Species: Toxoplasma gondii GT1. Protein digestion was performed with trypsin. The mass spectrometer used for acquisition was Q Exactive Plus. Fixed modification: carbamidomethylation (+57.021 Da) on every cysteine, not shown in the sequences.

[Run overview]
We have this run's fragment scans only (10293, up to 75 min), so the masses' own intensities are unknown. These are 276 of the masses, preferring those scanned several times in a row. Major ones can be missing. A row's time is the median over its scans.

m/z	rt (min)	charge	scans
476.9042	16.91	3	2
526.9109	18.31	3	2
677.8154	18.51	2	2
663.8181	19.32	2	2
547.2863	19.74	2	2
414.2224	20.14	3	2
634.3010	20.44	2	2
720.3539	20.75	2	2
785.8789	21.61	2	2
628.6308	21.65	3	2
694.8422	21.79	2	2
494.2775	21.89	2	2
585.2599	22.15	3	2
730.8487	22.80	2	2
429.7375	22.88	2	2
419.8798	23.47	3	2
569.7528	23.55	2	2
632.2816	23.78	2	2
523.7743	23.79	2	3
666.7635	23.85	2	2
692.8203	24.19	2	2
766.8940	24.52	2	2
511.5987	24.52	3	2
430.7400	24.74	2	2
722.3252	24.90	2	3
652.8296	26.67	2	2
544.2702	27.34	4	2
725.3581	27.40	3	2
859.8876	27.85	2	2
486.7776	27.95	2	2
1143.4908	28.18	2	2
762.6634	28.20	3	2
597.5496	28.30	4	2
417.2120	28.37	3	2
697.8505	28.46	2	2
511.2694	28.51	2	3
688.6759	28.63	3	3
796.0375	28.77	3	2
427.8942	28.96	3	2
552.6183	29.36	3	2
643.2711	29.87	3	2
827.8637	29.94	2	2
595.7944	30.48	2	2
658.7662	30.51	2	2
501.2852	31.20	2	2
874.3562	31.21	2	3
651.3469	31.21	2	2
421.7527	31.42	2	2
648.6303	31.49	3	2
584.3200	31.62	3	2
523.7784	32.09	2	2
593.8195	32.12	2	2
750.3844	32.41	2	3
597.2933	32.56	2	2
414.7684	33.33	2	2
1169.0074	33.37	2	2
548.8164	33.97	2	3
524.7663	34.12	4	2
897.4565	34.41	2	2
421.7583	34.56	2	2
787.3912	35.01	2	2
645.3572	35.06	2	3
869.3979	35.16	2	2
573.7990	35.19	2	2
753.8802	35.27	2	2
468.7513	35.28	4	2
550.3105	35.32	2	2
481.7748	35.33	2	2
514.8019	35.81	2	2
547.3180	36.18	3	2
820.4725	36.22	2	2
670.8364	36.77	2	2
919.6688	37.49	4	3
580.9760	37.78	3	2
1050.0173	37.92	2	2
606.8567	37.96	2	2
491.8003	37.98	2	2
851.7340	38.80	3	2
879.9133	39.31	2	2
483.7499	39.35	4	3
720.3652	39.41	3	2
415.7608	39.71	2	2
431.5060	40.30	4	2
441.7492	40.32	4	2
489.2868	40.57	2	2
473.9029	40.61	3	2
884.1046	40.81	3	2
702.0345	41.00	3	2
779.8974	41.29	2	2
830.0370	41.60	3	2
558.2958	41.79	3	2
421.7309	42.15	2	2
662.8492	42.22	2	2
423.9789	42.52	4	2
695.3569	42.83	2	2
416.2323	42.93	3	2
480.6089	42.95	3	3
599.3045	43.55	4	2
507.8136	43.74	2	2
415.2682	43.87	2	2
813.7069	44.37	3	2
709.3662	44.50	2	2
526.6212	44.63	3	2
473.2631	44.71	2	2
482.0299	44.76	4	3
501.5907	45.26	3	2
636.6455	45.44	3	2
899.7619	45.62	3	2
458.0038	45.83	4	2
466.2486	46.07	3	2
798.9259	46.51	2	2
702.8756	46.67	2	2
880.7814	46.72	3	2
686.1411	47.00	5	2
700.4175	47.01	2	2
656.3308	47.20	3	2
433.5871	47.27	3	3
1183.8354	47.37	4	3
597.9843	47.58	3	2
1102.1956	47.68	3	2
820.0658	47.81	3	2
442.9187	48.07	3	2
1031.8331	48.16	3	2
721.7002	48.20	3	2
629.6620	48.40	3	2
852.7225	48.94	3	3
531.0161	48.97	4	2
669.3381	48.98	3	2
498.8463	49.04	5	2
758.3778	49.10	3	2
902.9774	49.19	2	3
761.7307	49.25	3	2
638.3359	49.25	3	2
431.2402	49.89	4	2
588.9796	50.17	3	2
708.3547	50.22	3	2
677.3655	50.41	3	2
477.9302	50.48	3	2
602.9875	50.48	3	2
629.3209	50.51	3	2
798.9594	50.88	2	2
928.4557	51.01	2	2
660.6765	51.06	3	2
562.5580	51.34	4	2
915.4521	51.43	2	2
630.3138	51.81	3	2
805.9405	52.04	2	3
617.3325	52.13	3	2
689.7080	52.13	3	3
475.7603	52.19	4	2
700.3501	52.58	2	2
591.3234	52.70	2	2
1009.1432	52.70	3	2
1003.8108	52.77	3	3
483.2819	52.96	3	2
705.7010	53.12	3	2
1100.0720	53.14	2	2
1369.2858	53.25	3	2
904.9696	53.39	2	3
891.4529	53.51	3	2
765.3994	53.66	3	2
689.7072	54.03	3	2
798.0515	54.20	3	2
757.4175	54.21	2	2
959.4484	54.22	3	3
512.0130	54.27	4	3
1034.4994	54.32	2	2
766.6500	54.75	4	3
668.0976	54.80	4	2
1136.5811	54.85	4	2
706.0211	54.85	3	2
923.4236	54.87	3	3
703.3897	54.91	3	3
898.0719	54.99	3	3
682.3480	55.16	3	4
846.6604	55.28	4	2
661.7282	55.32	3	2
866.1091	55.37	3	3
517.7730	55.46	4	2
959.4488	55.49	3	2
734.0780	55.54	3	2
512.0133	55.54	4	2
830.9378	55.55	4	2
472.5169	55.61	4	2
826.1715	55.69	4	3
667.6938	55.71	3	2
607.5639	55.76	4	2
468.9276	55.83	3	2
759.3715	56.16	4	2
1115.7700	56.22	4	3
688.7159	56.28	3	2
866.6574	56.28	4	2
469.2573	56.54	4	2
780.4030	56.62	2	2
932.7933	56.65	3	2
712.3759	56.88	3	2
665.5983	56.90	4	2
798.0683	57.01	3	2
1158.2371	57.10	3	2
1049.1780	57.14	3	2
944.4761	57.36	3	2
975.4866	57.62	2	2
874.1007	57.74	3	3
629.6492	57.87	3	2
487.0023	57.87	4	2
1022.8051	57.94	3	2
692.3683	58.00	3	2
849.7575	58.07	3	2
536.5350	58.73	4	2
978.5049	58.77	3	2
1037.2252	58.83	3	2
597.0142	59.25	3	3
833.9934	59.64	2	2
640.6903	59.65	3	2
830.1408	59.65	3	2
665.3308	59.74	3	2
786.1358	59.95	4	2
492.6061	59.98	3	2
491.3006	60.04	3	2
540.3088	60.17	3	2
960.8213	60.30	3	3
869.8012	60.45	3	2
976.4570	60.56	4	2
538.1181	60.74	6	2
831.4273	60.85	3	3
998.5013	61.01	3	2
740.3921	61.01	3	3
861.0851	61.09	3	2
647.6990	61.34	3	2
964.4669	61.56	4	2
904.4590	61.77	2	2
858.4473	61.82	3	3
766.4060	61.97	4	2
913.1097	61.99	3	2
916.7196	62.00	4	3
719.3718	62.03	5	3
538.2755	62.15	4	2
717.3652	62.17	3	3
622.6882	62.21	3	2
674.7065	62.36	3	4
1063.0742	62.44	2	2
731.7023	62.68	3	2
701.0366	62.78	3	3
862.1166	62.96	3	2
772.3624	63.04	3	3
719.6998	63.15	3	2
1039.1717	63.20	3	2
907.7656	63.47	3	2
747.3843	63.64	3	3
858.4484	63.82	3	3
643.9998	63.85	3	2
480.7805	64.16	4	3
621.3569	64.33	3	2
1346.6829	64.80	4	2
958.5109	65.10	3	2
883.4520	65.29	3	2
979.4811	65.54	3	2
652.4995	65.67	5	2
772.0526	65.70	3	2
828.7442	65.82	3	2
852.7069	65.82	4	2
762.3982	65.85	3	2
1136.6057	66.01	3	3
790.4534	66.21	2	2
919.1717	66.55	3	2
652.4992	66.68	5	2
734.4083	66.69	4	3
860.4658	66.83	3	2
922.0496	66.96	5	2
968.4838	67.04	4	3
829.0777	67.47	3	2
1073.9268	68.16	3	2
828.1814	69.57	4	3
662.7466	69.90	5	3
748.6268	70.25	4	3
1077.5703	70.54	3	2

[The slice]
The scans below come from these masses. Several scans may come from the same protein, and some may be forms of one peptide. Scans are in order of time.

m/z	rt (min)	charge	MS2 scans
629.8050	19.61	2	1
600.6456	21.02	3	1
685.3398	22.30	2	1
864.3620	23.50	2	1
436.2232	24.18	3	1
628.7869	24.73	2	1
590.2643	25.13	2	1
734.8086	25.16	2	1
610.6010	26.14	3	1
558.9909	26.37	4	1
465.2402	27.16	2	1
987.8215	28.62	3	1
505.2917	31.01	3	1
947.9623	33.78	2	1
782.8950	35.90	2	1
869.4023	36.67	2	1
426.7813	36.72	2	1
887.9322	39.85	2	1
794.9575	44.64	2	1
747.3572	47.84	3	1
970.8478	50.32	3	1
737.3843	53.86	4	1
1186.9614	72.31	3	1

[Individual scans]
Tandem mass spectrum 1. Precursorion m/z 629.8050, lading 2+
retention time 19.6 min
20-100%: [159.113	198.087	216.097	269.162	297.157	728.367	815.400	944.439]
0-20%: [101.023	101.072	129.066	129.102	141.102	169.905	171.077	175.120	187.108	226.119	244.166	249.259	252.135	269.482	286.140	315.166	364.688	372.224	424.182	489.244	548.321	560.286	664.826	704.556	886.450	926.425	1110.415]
Possible peptides:
#1 GASVESPAAENAR [99%]
Protein: Transmembrane protein (TGGT1_313070, S7UTA1)
Assigned peaks: {"175.120": "y1+", "489.244": "y4+", "560.286": "y5+", "728.367": "y7+", "364.688": "y7++", "815.400": "y8+", "944.439": "y9+", "129.066": "b2+", "216.097": "b3+", "315.166": "b4+", "926.425": "y9-H2O+", "198.087": "b3-H2O+", "297.157": "b4-H2O+", "101.072": "a2+", "159.113": "internal SV-CO", "187.108": "internal SV"}

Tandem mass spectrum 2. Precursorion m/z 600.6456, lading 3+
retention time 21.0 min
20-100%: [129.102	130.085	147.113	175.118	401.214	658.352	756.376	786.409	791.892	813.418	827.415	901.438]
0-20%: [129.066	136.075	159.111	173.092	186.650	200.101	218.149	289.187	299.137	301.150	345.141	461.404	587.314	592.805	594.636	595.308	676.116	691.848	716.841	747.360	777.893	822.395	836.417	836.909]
Possible peptides:
#1 RPQETSISREPTEAAK [90%]
Protein: SGS domain-containing protein (TGGT1_305820, A0A125YLY4)
Assigned peaks: {"147.113": "y1+", "218.149": "y2+", "289.187": "y3+", "592.805": "b10++", "691.848": "b12++", "756.376": "b13++", "791.892": "b14++", "827.415": "b15++", "129.102": "y1-H2O+", "130.085": "y1-NH3+", "813.418": "y15-H2O++", "747.360": "b13-H2O++", "594.636": "precursor-H2O+++"}

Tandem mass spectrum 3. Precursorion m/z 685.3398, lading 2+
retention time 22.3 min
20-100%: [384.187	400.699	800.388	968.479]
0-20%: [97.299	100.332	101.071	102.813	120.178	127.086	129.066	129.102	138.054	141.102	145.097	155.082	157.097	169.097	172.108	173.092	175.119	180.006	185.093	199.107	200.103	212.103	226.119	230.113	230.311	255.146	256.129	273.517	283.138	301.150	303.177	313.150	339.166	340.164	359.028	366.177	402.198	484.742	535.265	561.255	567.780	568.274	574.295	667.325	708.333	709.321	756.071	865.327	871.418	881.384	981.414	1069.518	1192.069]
Possible peptides:
#1 GAATTPAPEAAEAGR [99%]
Protein: Ubiquitin carboxyl-terminal hydrolase family 2 protein (TGGT1_289330, S7UQR8)
Assigned peaks: {"175.119": "y1+", "303.177": "y3+", "574.295": "y6+", "800.388": "y8+", "400.699": "y8++", "871.418": "y9+", "968.479": "y10+", "484.742": "y10++", "1069.518": "y11+", "535.265": "y11++", "129.066": "b2+", "200.103": "b3+", "301.150": "b4+", "402.198": "b5+", "283.138": "b4-H2O+", "384.187": "b5-H2O+", "101.071": "a2+", "172.108": "a3+", "141.102": "internal PA-CO", "145.097": "internal AT-CO", "155.082": "internal AT-H2O", "169.097": "internal PA", "173.092": "internal AT", "199.107": "internal TP"}

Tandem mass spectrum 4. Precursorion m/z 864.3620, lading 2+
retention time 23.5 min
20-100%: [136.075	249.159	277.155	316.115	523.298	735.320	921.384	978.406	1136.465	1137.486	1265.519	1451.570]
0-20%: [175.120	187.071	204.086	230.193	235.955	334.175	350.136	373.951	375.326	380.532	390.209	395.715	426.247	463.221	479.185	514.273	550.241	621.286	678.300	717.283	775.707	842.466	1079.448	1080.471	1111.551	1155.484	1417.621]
Possible peptides:
#1 LYGEEGTGGEGGACSQR [99%]
Protein: Ubiquitin carboxyl-terminal hydrolase family 2 protein (TGGT1_289330, S7UQR8)
Assigned peaks: {"175.120": "y1+", "390.209": "y3+", "550.241": "y4+", "621.286": "y5+", "678.300": "y6+", "735.320": "y7+", "921.384": "y9+", "978.406": "y10+", "1079.448": "y11+", "1136.465": "y12+", "1265.519": "y13+", "1451.570": "y15+", "277.155": "b2+", "334.175": "b3+", "463.221": "b4+", "717.283": "y15-H2O++", "249.159": "a2+", "187.071": "internal GE", "316.115": "internal GEE", "350.136": "internal YGE", "136.075": "imm(Y)"}

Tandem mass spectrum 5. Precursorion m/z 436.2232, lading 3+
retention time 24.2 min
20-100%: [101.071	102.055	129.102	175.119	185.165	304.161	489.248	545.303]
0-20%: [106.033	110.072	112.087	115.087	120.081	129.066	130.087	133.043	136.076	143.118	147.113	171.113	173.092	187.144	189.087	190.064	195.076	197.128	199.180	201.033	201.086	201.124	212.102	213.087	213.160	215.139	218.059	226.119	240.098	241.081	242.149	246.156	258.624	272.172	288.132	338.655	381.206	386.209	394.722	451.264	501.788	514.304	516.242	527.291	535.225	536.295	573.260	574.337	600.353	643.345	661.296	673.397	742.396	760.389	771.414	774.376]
Possible peptides:
#1 GCSTIQESLRR [99%]
Protein: Ubiquitin carboxyl-terminal hydrolase family 2 protein (TGGT1_289330, S7UQR8)
Assigned peaks: {"175.119": "y1+", "394.722": "y6++", "451.264": "y7++", "501.788": "y8++", "545.303": "y9++", "218.059": "b2+", "514.304": "y4-NH3+", "643.345": "y5-NH3+", "771.414": "y6-NH3+", "386.209": "y6-NH3++", "536.295": "y9-H2O++", "190.064": "a2+", "101.071": "imm(Q)", "102.055": "imm(E)", "112.087": "imm(R-NH3)", "133.043": "imm(C(cam))"}

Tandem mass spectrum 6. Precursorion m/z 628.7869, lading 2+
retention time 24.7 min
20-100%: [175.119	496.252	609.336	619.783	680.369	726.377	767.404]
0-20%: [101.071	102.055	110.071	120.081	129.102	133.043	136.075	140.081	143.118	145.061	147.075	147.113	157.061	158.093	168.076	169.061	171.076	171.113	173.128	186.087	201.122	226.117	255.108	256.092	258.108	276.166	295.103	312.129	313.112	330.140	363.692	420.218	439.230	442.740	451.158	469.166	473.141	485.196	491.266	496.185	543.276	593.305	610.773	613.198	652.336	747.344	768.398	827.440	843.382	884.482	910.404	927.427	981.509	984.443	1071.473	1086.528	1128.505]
Possible peptides:
#1 QGSGCSALGYTR [99%]
Protein: Alveolin domain containing intermediate filament IMC12 (TGGT1_248700, S7WGS9)
Assigned peaks: {"175.119": "y1+", "276.166": "y2+", "439.230": "y3+", "496.252": "y4+", "609.336": "y5+", "680.369": "y6+", "767.404": "y7+", "927.427": "y8+", "984.443": "y9+", "1071.473": "y10+", "1128.505": "y11+", "186.087": "b2+", "330.140": "b4+", "910.404": "y8-NH3+", "168.076": "b2-H2O+", "169.061": "b2-NH3+", "255.108": "b3-H2O+", "256.092": "b3-NH3+", "312.129": "b4-H2O+", "313.112": "b4-NH3+", "473.141": "b5-NH3+", "101.071": "a1+", "158.093": "a2+", "619.783": "precursor-H2O++", "143.118": "internal LG-CO", "145.061": "internal GS", "171.113": "internal LG", "133.043": "imm(C(cam))", "136.075": "imm(Y)"}

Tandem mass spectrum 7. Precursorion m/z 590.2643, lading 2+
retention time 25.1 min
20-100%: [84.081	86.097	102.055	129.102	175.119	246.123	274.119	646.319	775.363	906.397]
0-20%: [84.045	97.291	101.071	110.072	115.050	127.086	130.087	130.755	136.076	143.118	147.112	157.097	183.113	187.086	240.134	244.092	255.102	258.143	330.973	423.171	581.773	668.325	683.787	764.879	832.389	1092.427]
Possible peptides:
#1 SWMESQQQR [98%]
Protein: SGS domain-containing protein (TGGT1_305820, A0A125YLY4)
Assigned peaks: {"175.119": "y1+", "646.319": "y5+", "775.363": "y6+", "906.397": "y7+", "274.119": "b2+", "246.123": "a2+", "84.045": "imm(E-H2O)", "101.071": "imm(Q)", "102.055": "imm(E)"}

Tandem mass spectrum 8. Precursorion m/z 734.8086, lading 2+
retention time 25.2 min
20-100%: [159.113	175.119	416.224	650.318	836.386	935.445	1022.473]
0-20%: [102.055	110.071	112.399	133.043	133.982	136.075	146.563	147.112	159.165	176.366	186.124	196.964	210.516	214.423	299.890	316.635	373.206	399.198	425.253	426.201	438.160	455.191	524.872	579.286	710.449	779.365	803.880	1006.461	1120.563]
Possible peptides:
#1 GDGGCSVGEAYPGSR [99%]
Protein: WD domain, G-beta repeat-containing protein (TGGT1_269900, S7V459)
Assigned peaks: {"175.119": "y1+", "416.224": "y4+", "579.286": "y5+", "650.318": "y6+", "779.365": "y7+", "836.386": "y8+", "935.445": "y9+", "1022.473": "y10+", "399.198": "y4-NH3+", "102.055": "imm(E)", "133.043": "imm(C(cam))", "136.075": "imm(Y)"}

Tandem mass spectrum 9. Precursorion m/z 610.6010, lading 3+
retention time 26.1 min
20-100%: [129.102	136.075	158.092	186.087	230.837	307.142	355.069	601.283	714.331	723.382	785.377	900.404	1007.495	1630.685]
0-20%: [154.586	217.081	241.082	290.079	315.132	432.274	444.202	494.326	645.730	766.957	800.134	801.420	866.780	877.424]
Possible peptides:
#1 NAECVENLDAGGGVHCK [90%]
Protein: Micronemal protein 3 (MIC3, A0A7J6KDB0)
Assigned peaks: {"307.142": "y2+", "444.202": "y3+", "714.331": "y7+", "785.377": "y8+", "900.404": "y9+", "186.087": "b2+", "315.132": "b3+", "129.102": "y1-H2O+", "158.092": "a2+"}

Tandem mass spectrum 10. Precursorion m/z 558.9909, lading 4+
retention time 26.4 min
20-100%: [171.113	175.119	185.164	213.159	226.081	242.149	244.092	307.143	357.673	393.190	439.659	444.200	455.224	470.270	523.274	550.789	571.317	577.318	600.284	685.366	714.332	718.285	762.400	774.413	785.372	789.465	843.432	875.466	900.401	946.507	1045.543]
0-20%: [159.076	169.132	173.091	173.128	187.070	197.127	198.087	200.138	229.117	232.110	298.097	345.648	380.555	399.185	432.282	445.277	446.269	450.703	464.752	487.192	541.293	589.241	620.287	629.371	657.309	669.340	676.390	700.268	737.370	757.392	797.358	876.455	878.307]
Against scan 9, this peptide measures about 403.15 Da heavier. The peaks in common include scan 9's y2+, y3+, y7+, y8+ and y9+. Shifted by that mass: that scan's b2+ to 589.241 (b5+ here), b3+ to 718.285 (b6+ here).
Possible peptides:
#1 CDKNAECVENLDAGGGVHCK [99%]
Protein: Micronemal protein 3 (MIC3, A0A7J6KDB0)
Assigned peaks: {"307.143": "y2+", "444.200": "y3+", "600.284": "y5+", "657.309": "y6+", "714.332": "y7+", "357.673": "y7++", "785.372": "y8+", "393.190": "y8++", "900.401": "y9+", "450.703": "y9++", "589.241": "b5+", "718.285": "b6+", "878.307": "b7+", "439.659": "b7++", "620.287": "y12-NH3++", "700.268": "b6-H2O+", "244.092": "internal DAG"}

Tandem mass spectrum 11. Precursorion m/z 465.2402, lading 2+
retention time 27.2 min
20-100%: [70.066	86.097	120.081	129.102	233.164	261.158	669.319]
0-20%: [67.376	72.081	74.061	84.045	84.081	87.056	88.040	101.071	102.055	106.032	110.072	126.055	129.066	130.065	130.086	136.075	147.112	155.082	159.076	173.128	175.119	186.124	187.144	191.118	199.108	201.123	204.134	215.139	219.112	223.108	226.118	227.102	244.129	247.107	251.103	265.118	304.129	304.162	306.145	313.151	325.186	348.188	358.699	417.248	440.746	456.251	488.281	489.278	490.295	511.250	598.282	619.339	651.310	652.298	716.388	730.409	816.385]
Possible peptides:
#1 LFASYSNK [99%]
Protein: Ubiquinol-cytochrome c reductase (TGGT1_288750, A0A125YYJ3)
Assigned peaks: {"147.112": "y1+", "348.188": "y3+", "511.250": "y4+", "598.282": "y5+", "816.385": "y7+", "261.158": "b2+", "669.319": "b6+", "129.102": "y1-H2O+", "130.086": "y1-NH3+", "244.129": "y2-NH3+", "652.298": "y6-NH3+", "651.310": "b6-H2O+", "233.164": "a2+", "159.076": "internal AS", "191.118": "internal FA-CO", "219.112": "internal FA", "223.108": "internal SY-CO", "251.103": "internal SY", "306.145": "internal FAS", "84.081": "imm(K-NH3)", "86.097": "imm(L/I)", "87.056": "imm(N)", "120.081": "imm(F)", "136.075": "imm(Y)"}

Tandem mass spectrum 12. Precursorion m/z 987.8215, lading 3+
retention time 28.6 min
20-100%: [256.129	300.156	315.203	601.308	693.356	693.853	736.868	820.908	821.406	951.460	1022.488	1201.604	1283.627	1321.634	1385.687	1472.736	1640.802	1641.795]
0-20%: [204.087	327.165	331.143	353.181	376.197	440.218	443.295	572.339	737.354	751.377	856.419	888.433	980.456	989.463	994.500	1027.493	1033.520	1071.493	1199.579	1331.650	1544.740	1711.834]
Possible peptides:
#1 LADPPAGAGASAAAEAPASPSPASSSAEEKPAK [90%]
Protein: Transmembrane protein (TGGT1_313070, S7UTA1)
Assigned peaks: {"315.203": "y3+", "443.295": "y4+", "572.339": "y5+", "1033.520": "y10+", "1201.604": "y12+", "601.308": "y12++", "1385.687": "y14+", "1472.736": "y15+", "736.868": "y15++", "1640.802": "y17+", "820.908": "y17++", "1711.834": "y18+", "856.419": "y18++", "1027.493": "y22++", "1331.650": "y30++", "300.156": "b3+", "693.356": "b8+", "821.406": "b10+", "1321.634": "b16+", "256.129": "internal PAS", "327.165": "internal APAS", "353.181": "internal PASP", "1641.795": "y17+ isotope"}

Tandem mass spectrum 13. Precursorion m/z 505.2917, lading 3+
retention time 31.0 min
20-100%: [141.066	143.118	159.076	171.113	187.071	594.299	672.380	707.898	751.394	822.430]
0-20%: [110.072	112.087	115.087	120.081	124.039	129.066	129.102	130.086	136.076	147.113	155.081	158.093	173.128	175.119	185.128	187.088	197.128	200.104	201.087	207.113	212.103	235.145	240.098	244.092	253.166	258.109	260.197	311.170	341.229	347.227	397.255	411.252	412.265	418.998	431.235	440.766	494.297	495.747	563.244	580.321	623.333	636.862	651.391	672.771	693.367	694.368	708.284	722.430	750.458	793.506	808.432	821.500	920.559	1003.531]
Possible peptides:
#1 VAALRPNVVYGQAR [99%]
Protein: Rhoptry kinase family protein ROP26 (Incomplete catalytic triad) (TGGT1_211260, S7UKG8)
Assigned peaks: {"175.119": "y1+", "431.235": "y4+", "594.299": "y5+", "693.367": "y6+", "1003.531": "y9+", "580.321": "y10++", "636.862": "y11++", "672.380": "y12++", "707.898": "y13++", "171.113": "b2+", "722.430": "b7+", "821.500": "b8+", "411.252": "b8++", "920.559": "b9+", "158.093": "y1-NH3+", "143.118": "a2+", "793.506": "a8+", "185.128": "internal AL", "200.104": "internal QA", "212.103": "internal PN", "311.170": "internal PNV", "341.229": "internal ALR", "412.265": "internal AALR", "112.087": "imm(R-NH3)", "136.076": "imm(Y)"}

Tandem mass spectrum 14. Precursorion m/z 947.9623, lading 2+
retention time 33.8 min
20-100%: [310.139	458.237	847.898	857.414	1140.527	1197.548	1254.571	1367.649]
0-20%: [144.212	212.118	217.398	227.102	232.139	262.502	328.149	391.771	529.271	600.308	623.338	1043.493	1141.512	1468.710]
Possible peptides:
#1 LSPETLGGPGEGAEAAPEGR [99%]
Protein: Uncharacterized protein (TGGT1_248130, S7WHB8)
Assigned peaks: {"232.139": "y2+", "458.237": "y4+", "529.271": "y5+", "600.308": "y6+", "857.414": "y9+", "1043.493": "y11+", "1140.527": "y12+", "1197.548": "y13+", "1254.571": "y14+", "1367.649": "y15+", "1468.710": "y16+", "847.898": "y18++", "623.338": "b6-H2O+", "227.102": "internal PE", "310.139": "internal PET-H2O", "328.149": "internal PET"}

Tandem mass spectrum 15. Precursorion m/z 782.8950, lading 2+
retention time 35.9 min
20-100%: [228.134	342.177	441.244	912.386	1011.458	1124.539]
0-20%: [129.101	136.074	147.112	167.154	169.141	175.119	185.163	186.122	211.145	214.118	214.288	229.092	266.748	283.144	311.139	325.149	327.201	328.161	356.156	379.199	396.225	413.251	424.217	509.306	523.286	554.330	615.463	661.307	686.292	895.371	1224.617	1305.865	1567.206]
Possible peptides:
#1 LNNVIVPETCSYR [99%]
Protein: SGS domain-containing protein (TGGT1_305820, A0A125YLY4)
Assigned peaks: {"175.119": "y1+", "686.292": "y5+", "912.386": "y7+", "1011.458": "y8+", "1124.539": "y9+", "228.134": "b2+", "342.177": "b3+", "441.244": "b4+", "554.330": "b5+", "325.149": "b3-NH3+", "424.217": "b4-NH3+", "413.251": "a4+", "186.122": "internal NV-CO", "214.118": "internal NV", "229.092": "internal NN", "327.201": "internal NVI", "328.161": "internal NNV", "136.074": "imm(Y)"}

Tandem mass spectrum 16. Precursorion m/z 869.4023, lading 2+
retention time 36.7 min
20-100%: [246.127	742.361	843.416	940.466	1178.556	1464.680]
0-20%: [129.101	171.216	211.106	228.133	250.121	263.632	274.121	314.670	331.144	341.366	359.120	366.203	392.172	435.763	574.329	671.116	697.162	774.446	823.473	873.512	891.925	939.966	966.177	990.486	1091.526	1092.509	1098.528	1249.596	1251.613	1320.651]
Possible peptides:
#1 CLGSAASTFTPGPVCGR [99%]
Protein: WD domain, G-beta repeat-containing protein (TGGT1_269900, S7V459)
Assigned peaks: {"392.172": "y3+", "742.361": "y7+", "843.416": "y8+", "990.486": "y9+", "1091.526": "y10+", "1178.556": "y11+", "1249.596": "y12+", "1320.651": "y13+", "1464.680": "y15+", "274.121": "b2+", "331.144": "b3+", "246.127": "a2+"}

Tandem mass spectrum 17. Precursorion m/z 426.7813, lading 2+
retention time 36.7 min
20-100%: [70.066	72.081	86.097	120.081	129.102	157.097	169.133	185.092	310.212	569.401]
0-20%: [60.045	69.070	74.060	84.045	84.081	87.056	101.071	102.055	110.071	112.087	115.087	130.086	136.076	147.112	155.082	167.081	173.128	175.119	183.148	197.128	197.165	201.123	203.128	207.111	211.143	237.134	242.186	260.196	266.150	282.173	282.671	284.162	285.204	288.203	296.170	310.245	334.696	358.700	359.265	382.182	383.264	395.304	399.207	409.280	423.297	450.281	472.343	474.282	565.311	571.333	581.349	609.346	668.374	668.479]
Possible peptides:
#1 SPVPLVLK [99%]
Protein: UBA/TS-N domain-containing protein (TGGT1_232180, S7WBP2)
Assigned peaks: {"147.112": "y1+", "260.196": "y2+", "359.265": "y3+", "472.343": "y4+", "569.401": "y5+", "285.204": "y5++", "383.264": "y7++", "185.092": "b2+", "284.162": "b3+", "129.102": "y1-H2O+", "130.086": "y1-NH3+", "242.186": "y2-H2O+", "167.081": "b2-H2O+", "266.150": "b3-H2O+", "60.045": "a1+", "157.097": "a2+", "169.133": "internal PV-CO", "183.148": "internal PL-CO", "197.128": "internal PV", "211.143": "internal PL", "310.212": "internal VPL", "409.280": "internal VPLV", "423.297": "internal PLVL", "70.066": "imm(P)", "72.081": "imm(V)", "84.081": "imm(K-NH3)", "86.097": "imm(L/I)"}
Apparently also in the isolation window: QNRPIPPWIR (3+), giving y1+ 175.119, y2+ 288.203, b3+ 399.207, y3+ 474.282, y4+ 571.333, b5+ 609.346

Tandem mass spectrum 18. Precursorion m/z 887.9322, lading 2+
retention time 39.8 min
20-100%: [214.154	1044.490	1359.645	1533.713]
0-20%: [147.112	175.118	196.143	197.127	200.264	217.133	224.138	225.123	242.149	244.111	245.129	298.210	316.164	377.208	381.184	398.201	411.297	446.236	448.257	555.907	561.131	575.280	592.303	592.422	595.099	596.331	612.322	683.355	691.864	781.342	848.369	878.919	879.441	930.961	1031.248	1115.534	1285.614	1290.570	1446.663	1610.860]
Possible peptides:
#1 QLSSPFAPVASDEAEAR [99%]
Protein: Transmembrane 9 superfamily member (TGGT1_283730, A0A125YSL5)
Assigned peaks: {"175.118": "y1+", "446.236": "y4+", "575.280": "y5+", "848.369": "y8+", "1044.490": "y10+", "1115.534": "y11+", "1359.645": "y13+", "1446.663": "y14+", "1533.713": "y15+", "242.149": "b2+", "224.138": "b2-H2O+", "225.123": "b2-NH3+", "398.201": "b4-H2O+", "214.154": "a2+", "878.919": "precursor-H2O++", "197.127": "internal PV", "217.133": "internal PF-CO", "245.129": "internal PF", "316.164": "internal PFA"}

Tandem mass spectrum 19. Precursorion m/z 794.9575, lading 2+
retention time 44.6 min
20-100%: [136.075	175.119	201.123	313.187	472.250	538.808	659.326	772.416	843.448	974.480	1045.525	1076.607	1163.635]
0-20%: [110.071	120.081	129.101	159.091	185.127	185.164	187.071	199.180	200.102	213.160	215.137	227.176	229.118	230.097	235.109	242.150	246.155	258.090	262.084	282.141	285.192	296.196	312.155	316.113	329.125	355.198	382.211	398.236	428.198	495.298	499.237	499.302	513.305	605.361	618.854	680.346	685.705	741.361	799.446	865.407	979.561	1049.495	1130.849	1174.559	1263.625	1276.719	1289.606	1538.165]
Possible peptides:
#1 LAQLSPPSPLLPEAR [99%]
Protein: Ubiquitin carboxyl-terminal hydrolase family 2 protein (TGGT1_289330, S7UQR8)
Assigned peaks: {"175.119": "y1+", "246.155": "y2+", "472.250": "y4+", "398.236": "y7++", "979.561": "y9+", "1076.607": "y10+", "538.808": "y10++", "1163.635": "y11+", "1276.719": "y12+", "185.127": "b2+", "313.187": "b3+", "513.305": "b5+", "495.298": "b5-H2O+", "285.192": "a3+", "605.361": "internal PPSPLL"}
Apparently also in the isolation window: DIADEAMAICPQVR (2+), giving b2+ 229.118, y5+ 659.326, y6+ 772.416, y7+ 843.448, y9+ 1045.525

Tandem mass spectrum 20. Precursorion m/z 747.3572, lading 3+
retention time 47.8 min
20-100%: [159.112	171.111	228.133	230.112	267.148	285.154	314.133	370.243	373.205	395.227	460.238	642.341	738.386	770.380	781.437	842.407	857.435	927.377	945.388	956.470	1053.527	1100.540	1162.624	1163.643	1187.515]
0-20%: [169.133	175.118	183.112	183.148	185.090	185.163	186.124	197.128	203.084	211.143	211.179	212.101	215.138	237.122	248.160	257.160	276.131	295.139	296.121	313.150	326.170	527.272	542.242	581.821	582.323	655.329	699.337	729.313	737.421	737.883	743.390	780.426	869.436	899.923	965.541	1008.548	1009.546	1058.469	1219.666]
Possible peptides:
#1 RNDIDDESLEPSVAFETFR [99%]
Protein: Dynamitin (TGGT1_246740, S7V0V8)
Assigned peaks: {"175.118": "y1+", "699.337": "y5+", "770.380": "y6+", "869.436": "y7+", "956.470": "y8+", "1053.527": "y9+", "527.272": "y9++", "729.313": "b6+", "945.388": "b8+", "1058.469": "b9+", "1187.515": "b10+", "927.377": "b8-H2O+", "296.121": "internal EPS-H2O", "314.133": "internal EPS"}

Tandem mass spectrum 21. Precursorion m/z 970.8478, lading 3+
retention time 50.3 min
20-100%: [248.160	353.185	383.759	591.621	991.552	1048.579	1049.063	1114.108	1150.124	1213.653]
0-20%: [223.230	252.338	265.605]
Possible peptides:
#1 ELQNQAMNPAAASQRPNFAAGLGVILTK [60%]
Protein: Rhoptry kinase family protein ROP26 (Incomplete catalytic triad) (TGGT1_211260, S7UKG8), if the peptide is right
Assigned peaks: {"248.160": "y2+", "991.552": "y20++", "1048.579": "y21++", "1114.108": "y22++", "1213.653": "y24++", "353.185": "b3-H2O+"}

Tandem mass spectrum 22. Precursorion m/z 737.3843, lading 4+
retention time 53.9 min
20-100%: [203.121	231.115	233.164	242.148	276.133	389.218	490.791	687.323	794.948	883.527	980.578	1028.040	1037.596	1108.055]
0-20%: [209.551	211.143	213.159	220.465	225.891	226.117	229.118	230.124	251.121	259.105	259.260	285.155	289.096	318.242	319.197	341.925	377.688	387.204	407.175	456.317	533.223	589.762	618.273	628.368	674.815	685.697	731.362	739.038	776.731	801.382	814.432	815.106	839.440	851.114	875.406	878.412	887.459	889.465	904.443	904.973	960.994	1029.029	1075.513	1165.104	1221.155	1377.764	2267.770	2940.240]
Possible peptides:
#1 VMFQLLCGGSQHPFGHLGPPASPLVTAK [90%]
Protein: Rhoptry kinase family protein ROP26 (Incomplete catalytic triad) (TGGT1_211260, S7UKG8)
Assigned peaks: {"319.197": "y3+", "883.527": "y9+", "980.578": "y10+", "490.791": "y10++", "1037.596": "y11+", "794.948": "y16++", "1028.040": "y21++", "685.697": "y21+++", "1108.055": "y22++", "739.038": "y22+++", "776.731": "y23+++", "1221.155": "y24++", "814.432": "y24+++", "231.115": "b2+", "875.406": "b7-NH3+", "1075.513": "b10-H2O+", "203.121": "a2+", "211.143": "internal PL", "213.159": "internal LV", "242.148": "internal QL", "276.133": "internal FQ", "387.204": "internal LLC", "389.218": "internal FQL", "407.175": "internal MFQ"}

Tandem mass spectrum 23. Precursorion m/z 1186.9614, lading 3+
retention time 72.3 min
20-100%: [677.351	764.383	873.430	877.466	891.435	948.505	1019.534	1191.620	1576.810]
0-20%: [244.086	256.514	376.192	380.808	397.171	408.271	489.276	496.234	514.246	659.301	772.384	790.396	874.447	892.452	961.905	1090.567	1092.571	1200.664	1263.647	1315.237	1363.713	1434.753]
Possible peptides:
#1 DTPTVYLTPLVLGAAQDQVAAATATAAAISSTLNSR [90%]
Protein: Splicing factor U2AF subunit (TGGT1_234520, A0A125YRC0)
Assigned peaks: {"376.192": "y3+", "489.276": "y4+", "677.351": "y6+", "764.383": "y7+", "877.466": "y8+", "948.505": "y9+", "1019.534": "y10+", "1090.567": "y11+", "1191.620": "y12+", "1363.713": "y14+", "1434.753": "y15+", "1576.810": "y17+", "514.246": "b5+", "790.396": "b7+", "891.435": "b8+", "1200.664": "b11+", "397.171": "b4-H2O+", "496.234": "b5-H2O+", "659.301": "b6-H2O+", "772.384": "b7-H2O+", "873.430": "b8-H2O+"}

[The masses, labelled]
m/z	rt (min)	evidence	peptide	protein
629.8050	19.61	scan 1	GASVESPAAENAR	Transmembrane protein (S7UTA1)
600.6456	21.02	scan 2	RPQETSISREPTEAAK	SGS domain-containing protein (A0A125YLY4)
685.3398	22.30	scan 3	GAATTPAPEAAEAGR	Ubiquitin carboxyl-terminal hydrolase family 2 protein (S7UQR8)
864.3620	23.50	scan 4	LYGEEGTGGEGGACSQR	Ubiquitin carboxyl-terminal hydrolase family 2 protein (S7UQR8)
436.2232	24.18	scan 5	GCSTIQESLRR	Ubiquitin carboxyl-terminal hydrolase family 2 protein (S7UQR8)
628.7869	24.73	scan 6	QGSGCSALGYTR	Alveolin domain containing intermediate filament IMC12 (S7WGS9)
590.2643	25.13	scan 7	SWMESQQQR	SGS domain-containing protein (A0A125YLY4)
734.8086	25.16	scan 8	GDGGCSVGEAYPGSR	WD domain, G-beta repeat-containing protein (S7V459)
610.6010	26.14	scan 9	NAECVENLDAGGGVHCK	MIC3
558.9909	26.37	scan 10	CDKNAECVENLDAGGGVHCK	MIC3
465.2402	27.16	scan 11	LFASYSNK	Ubiquinol-cytochrome c reductase (A0A125YYJ3)
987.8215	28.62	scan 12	LADPPAGAGASAAAEAPASPSPASSSAEEKPAK	Transmembrane protein (S7UTA1)
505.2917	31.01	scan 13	VAALRPNVVYGQAR	Rhoptry kinase family protein ROP26 (Incomplete catalytic triad) (S7UKG8)
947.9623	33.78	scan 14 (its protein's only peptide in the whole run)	LSPETLGGPGEGAEAAPEGR	Uncharacterized protein (S7WHB8) (rests on one peptide)
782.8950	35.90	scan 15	LNNVIVPETCSYR	SGS domain-containing protein (A0A125YLY4)
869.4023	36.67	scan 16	CLGSAASTFTPGPVCGR	WD domain, G-beta repeat-containing protein (S7V459)
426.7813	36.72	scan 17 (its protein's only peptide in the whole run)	SPVPLVLK	UBA/TS-N domain-containing protein (S7WBP2) (rests on one peptide)
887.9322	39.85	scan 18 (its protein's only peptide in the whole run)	QLSSPFAPVASDEAEAR	Transmembrane 9 superfamily member (A0A125YSL5) (rests on one peptide)
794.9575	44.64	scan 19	LAQLSPPSPLLPEAR	Ubiquitin carboxyl-terminal hydrolase family 2 protein (S7UQR8)
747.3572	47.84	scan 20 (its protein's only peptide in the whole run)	RNDIDDESLEPSVAFETFR	Dynamitin (S7V0V8) (rests on one peptide)
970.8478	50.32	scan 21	ELQNQAMNPAAASQRPNFAAGLGVILTK (uncertain)	Rhoptry kinase family protein ROP26 (Incomplete catalytic triad) (S7UKG8), if the peptide is right
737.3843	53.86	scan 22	VMFQLLCGGSQHPFGHLGPPASPLVTAK	Rhoptry kinase family protein ROP26 (Incomplete catalytic triad) (S7UKG8)
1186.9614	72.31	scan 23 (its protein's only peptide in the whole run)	DTPTVYLTPLVLGAAQDQVAAATATAAAISSTLNSR	Splicing factor U2AF subunit (A0A125YRC0) (rests on one peptide)

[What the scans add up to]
- Scans 1 and 12: 2 peptides of Transmembrane protein (TGGT1_313070, S7UTA1). These scans cover residues 150-182 and 197-209 of its 333 residues.
- Scans 2, 7 and 15: 3 peptides of SGS domain-containing protein (TGGT1_305820, A0A125YLY4). These scans cover residues 8-23, 163-175 and 241-249 of its 262 residues.
- Scans 3, 4, 5 and 19: 4 peptides of Ubiquitin carboxyl-terminal hydrolase family 2 protein (TGGT1_289330, S7UQR8). These scans cover residues 314-328, 451-465, 792-802 and 1058-1074 of its 2291 residues.
- Scans 8 and 16: 2 peptides of WD domain, G-beta repeat-containing protein (TGGT1_269900, S7V459). These scans cover residues 471-487 and 939-953 of its 979 residues.
- Scans 9 and 10: 2 peptides of Micronemal protein 3 (MIC3, A0A7J6KDB0). These scans cover residues 154-173 of its 383 residues.
- Scans 13 and 22: 2 peptides of Rhoptry kinase family protein ROP26 (Incomplete catalytic triad) (TGGT1_211260, S7UKG8). These scans cover residues 326-339 and 347-374 of its 435 residues. Scan 21 may belong here too.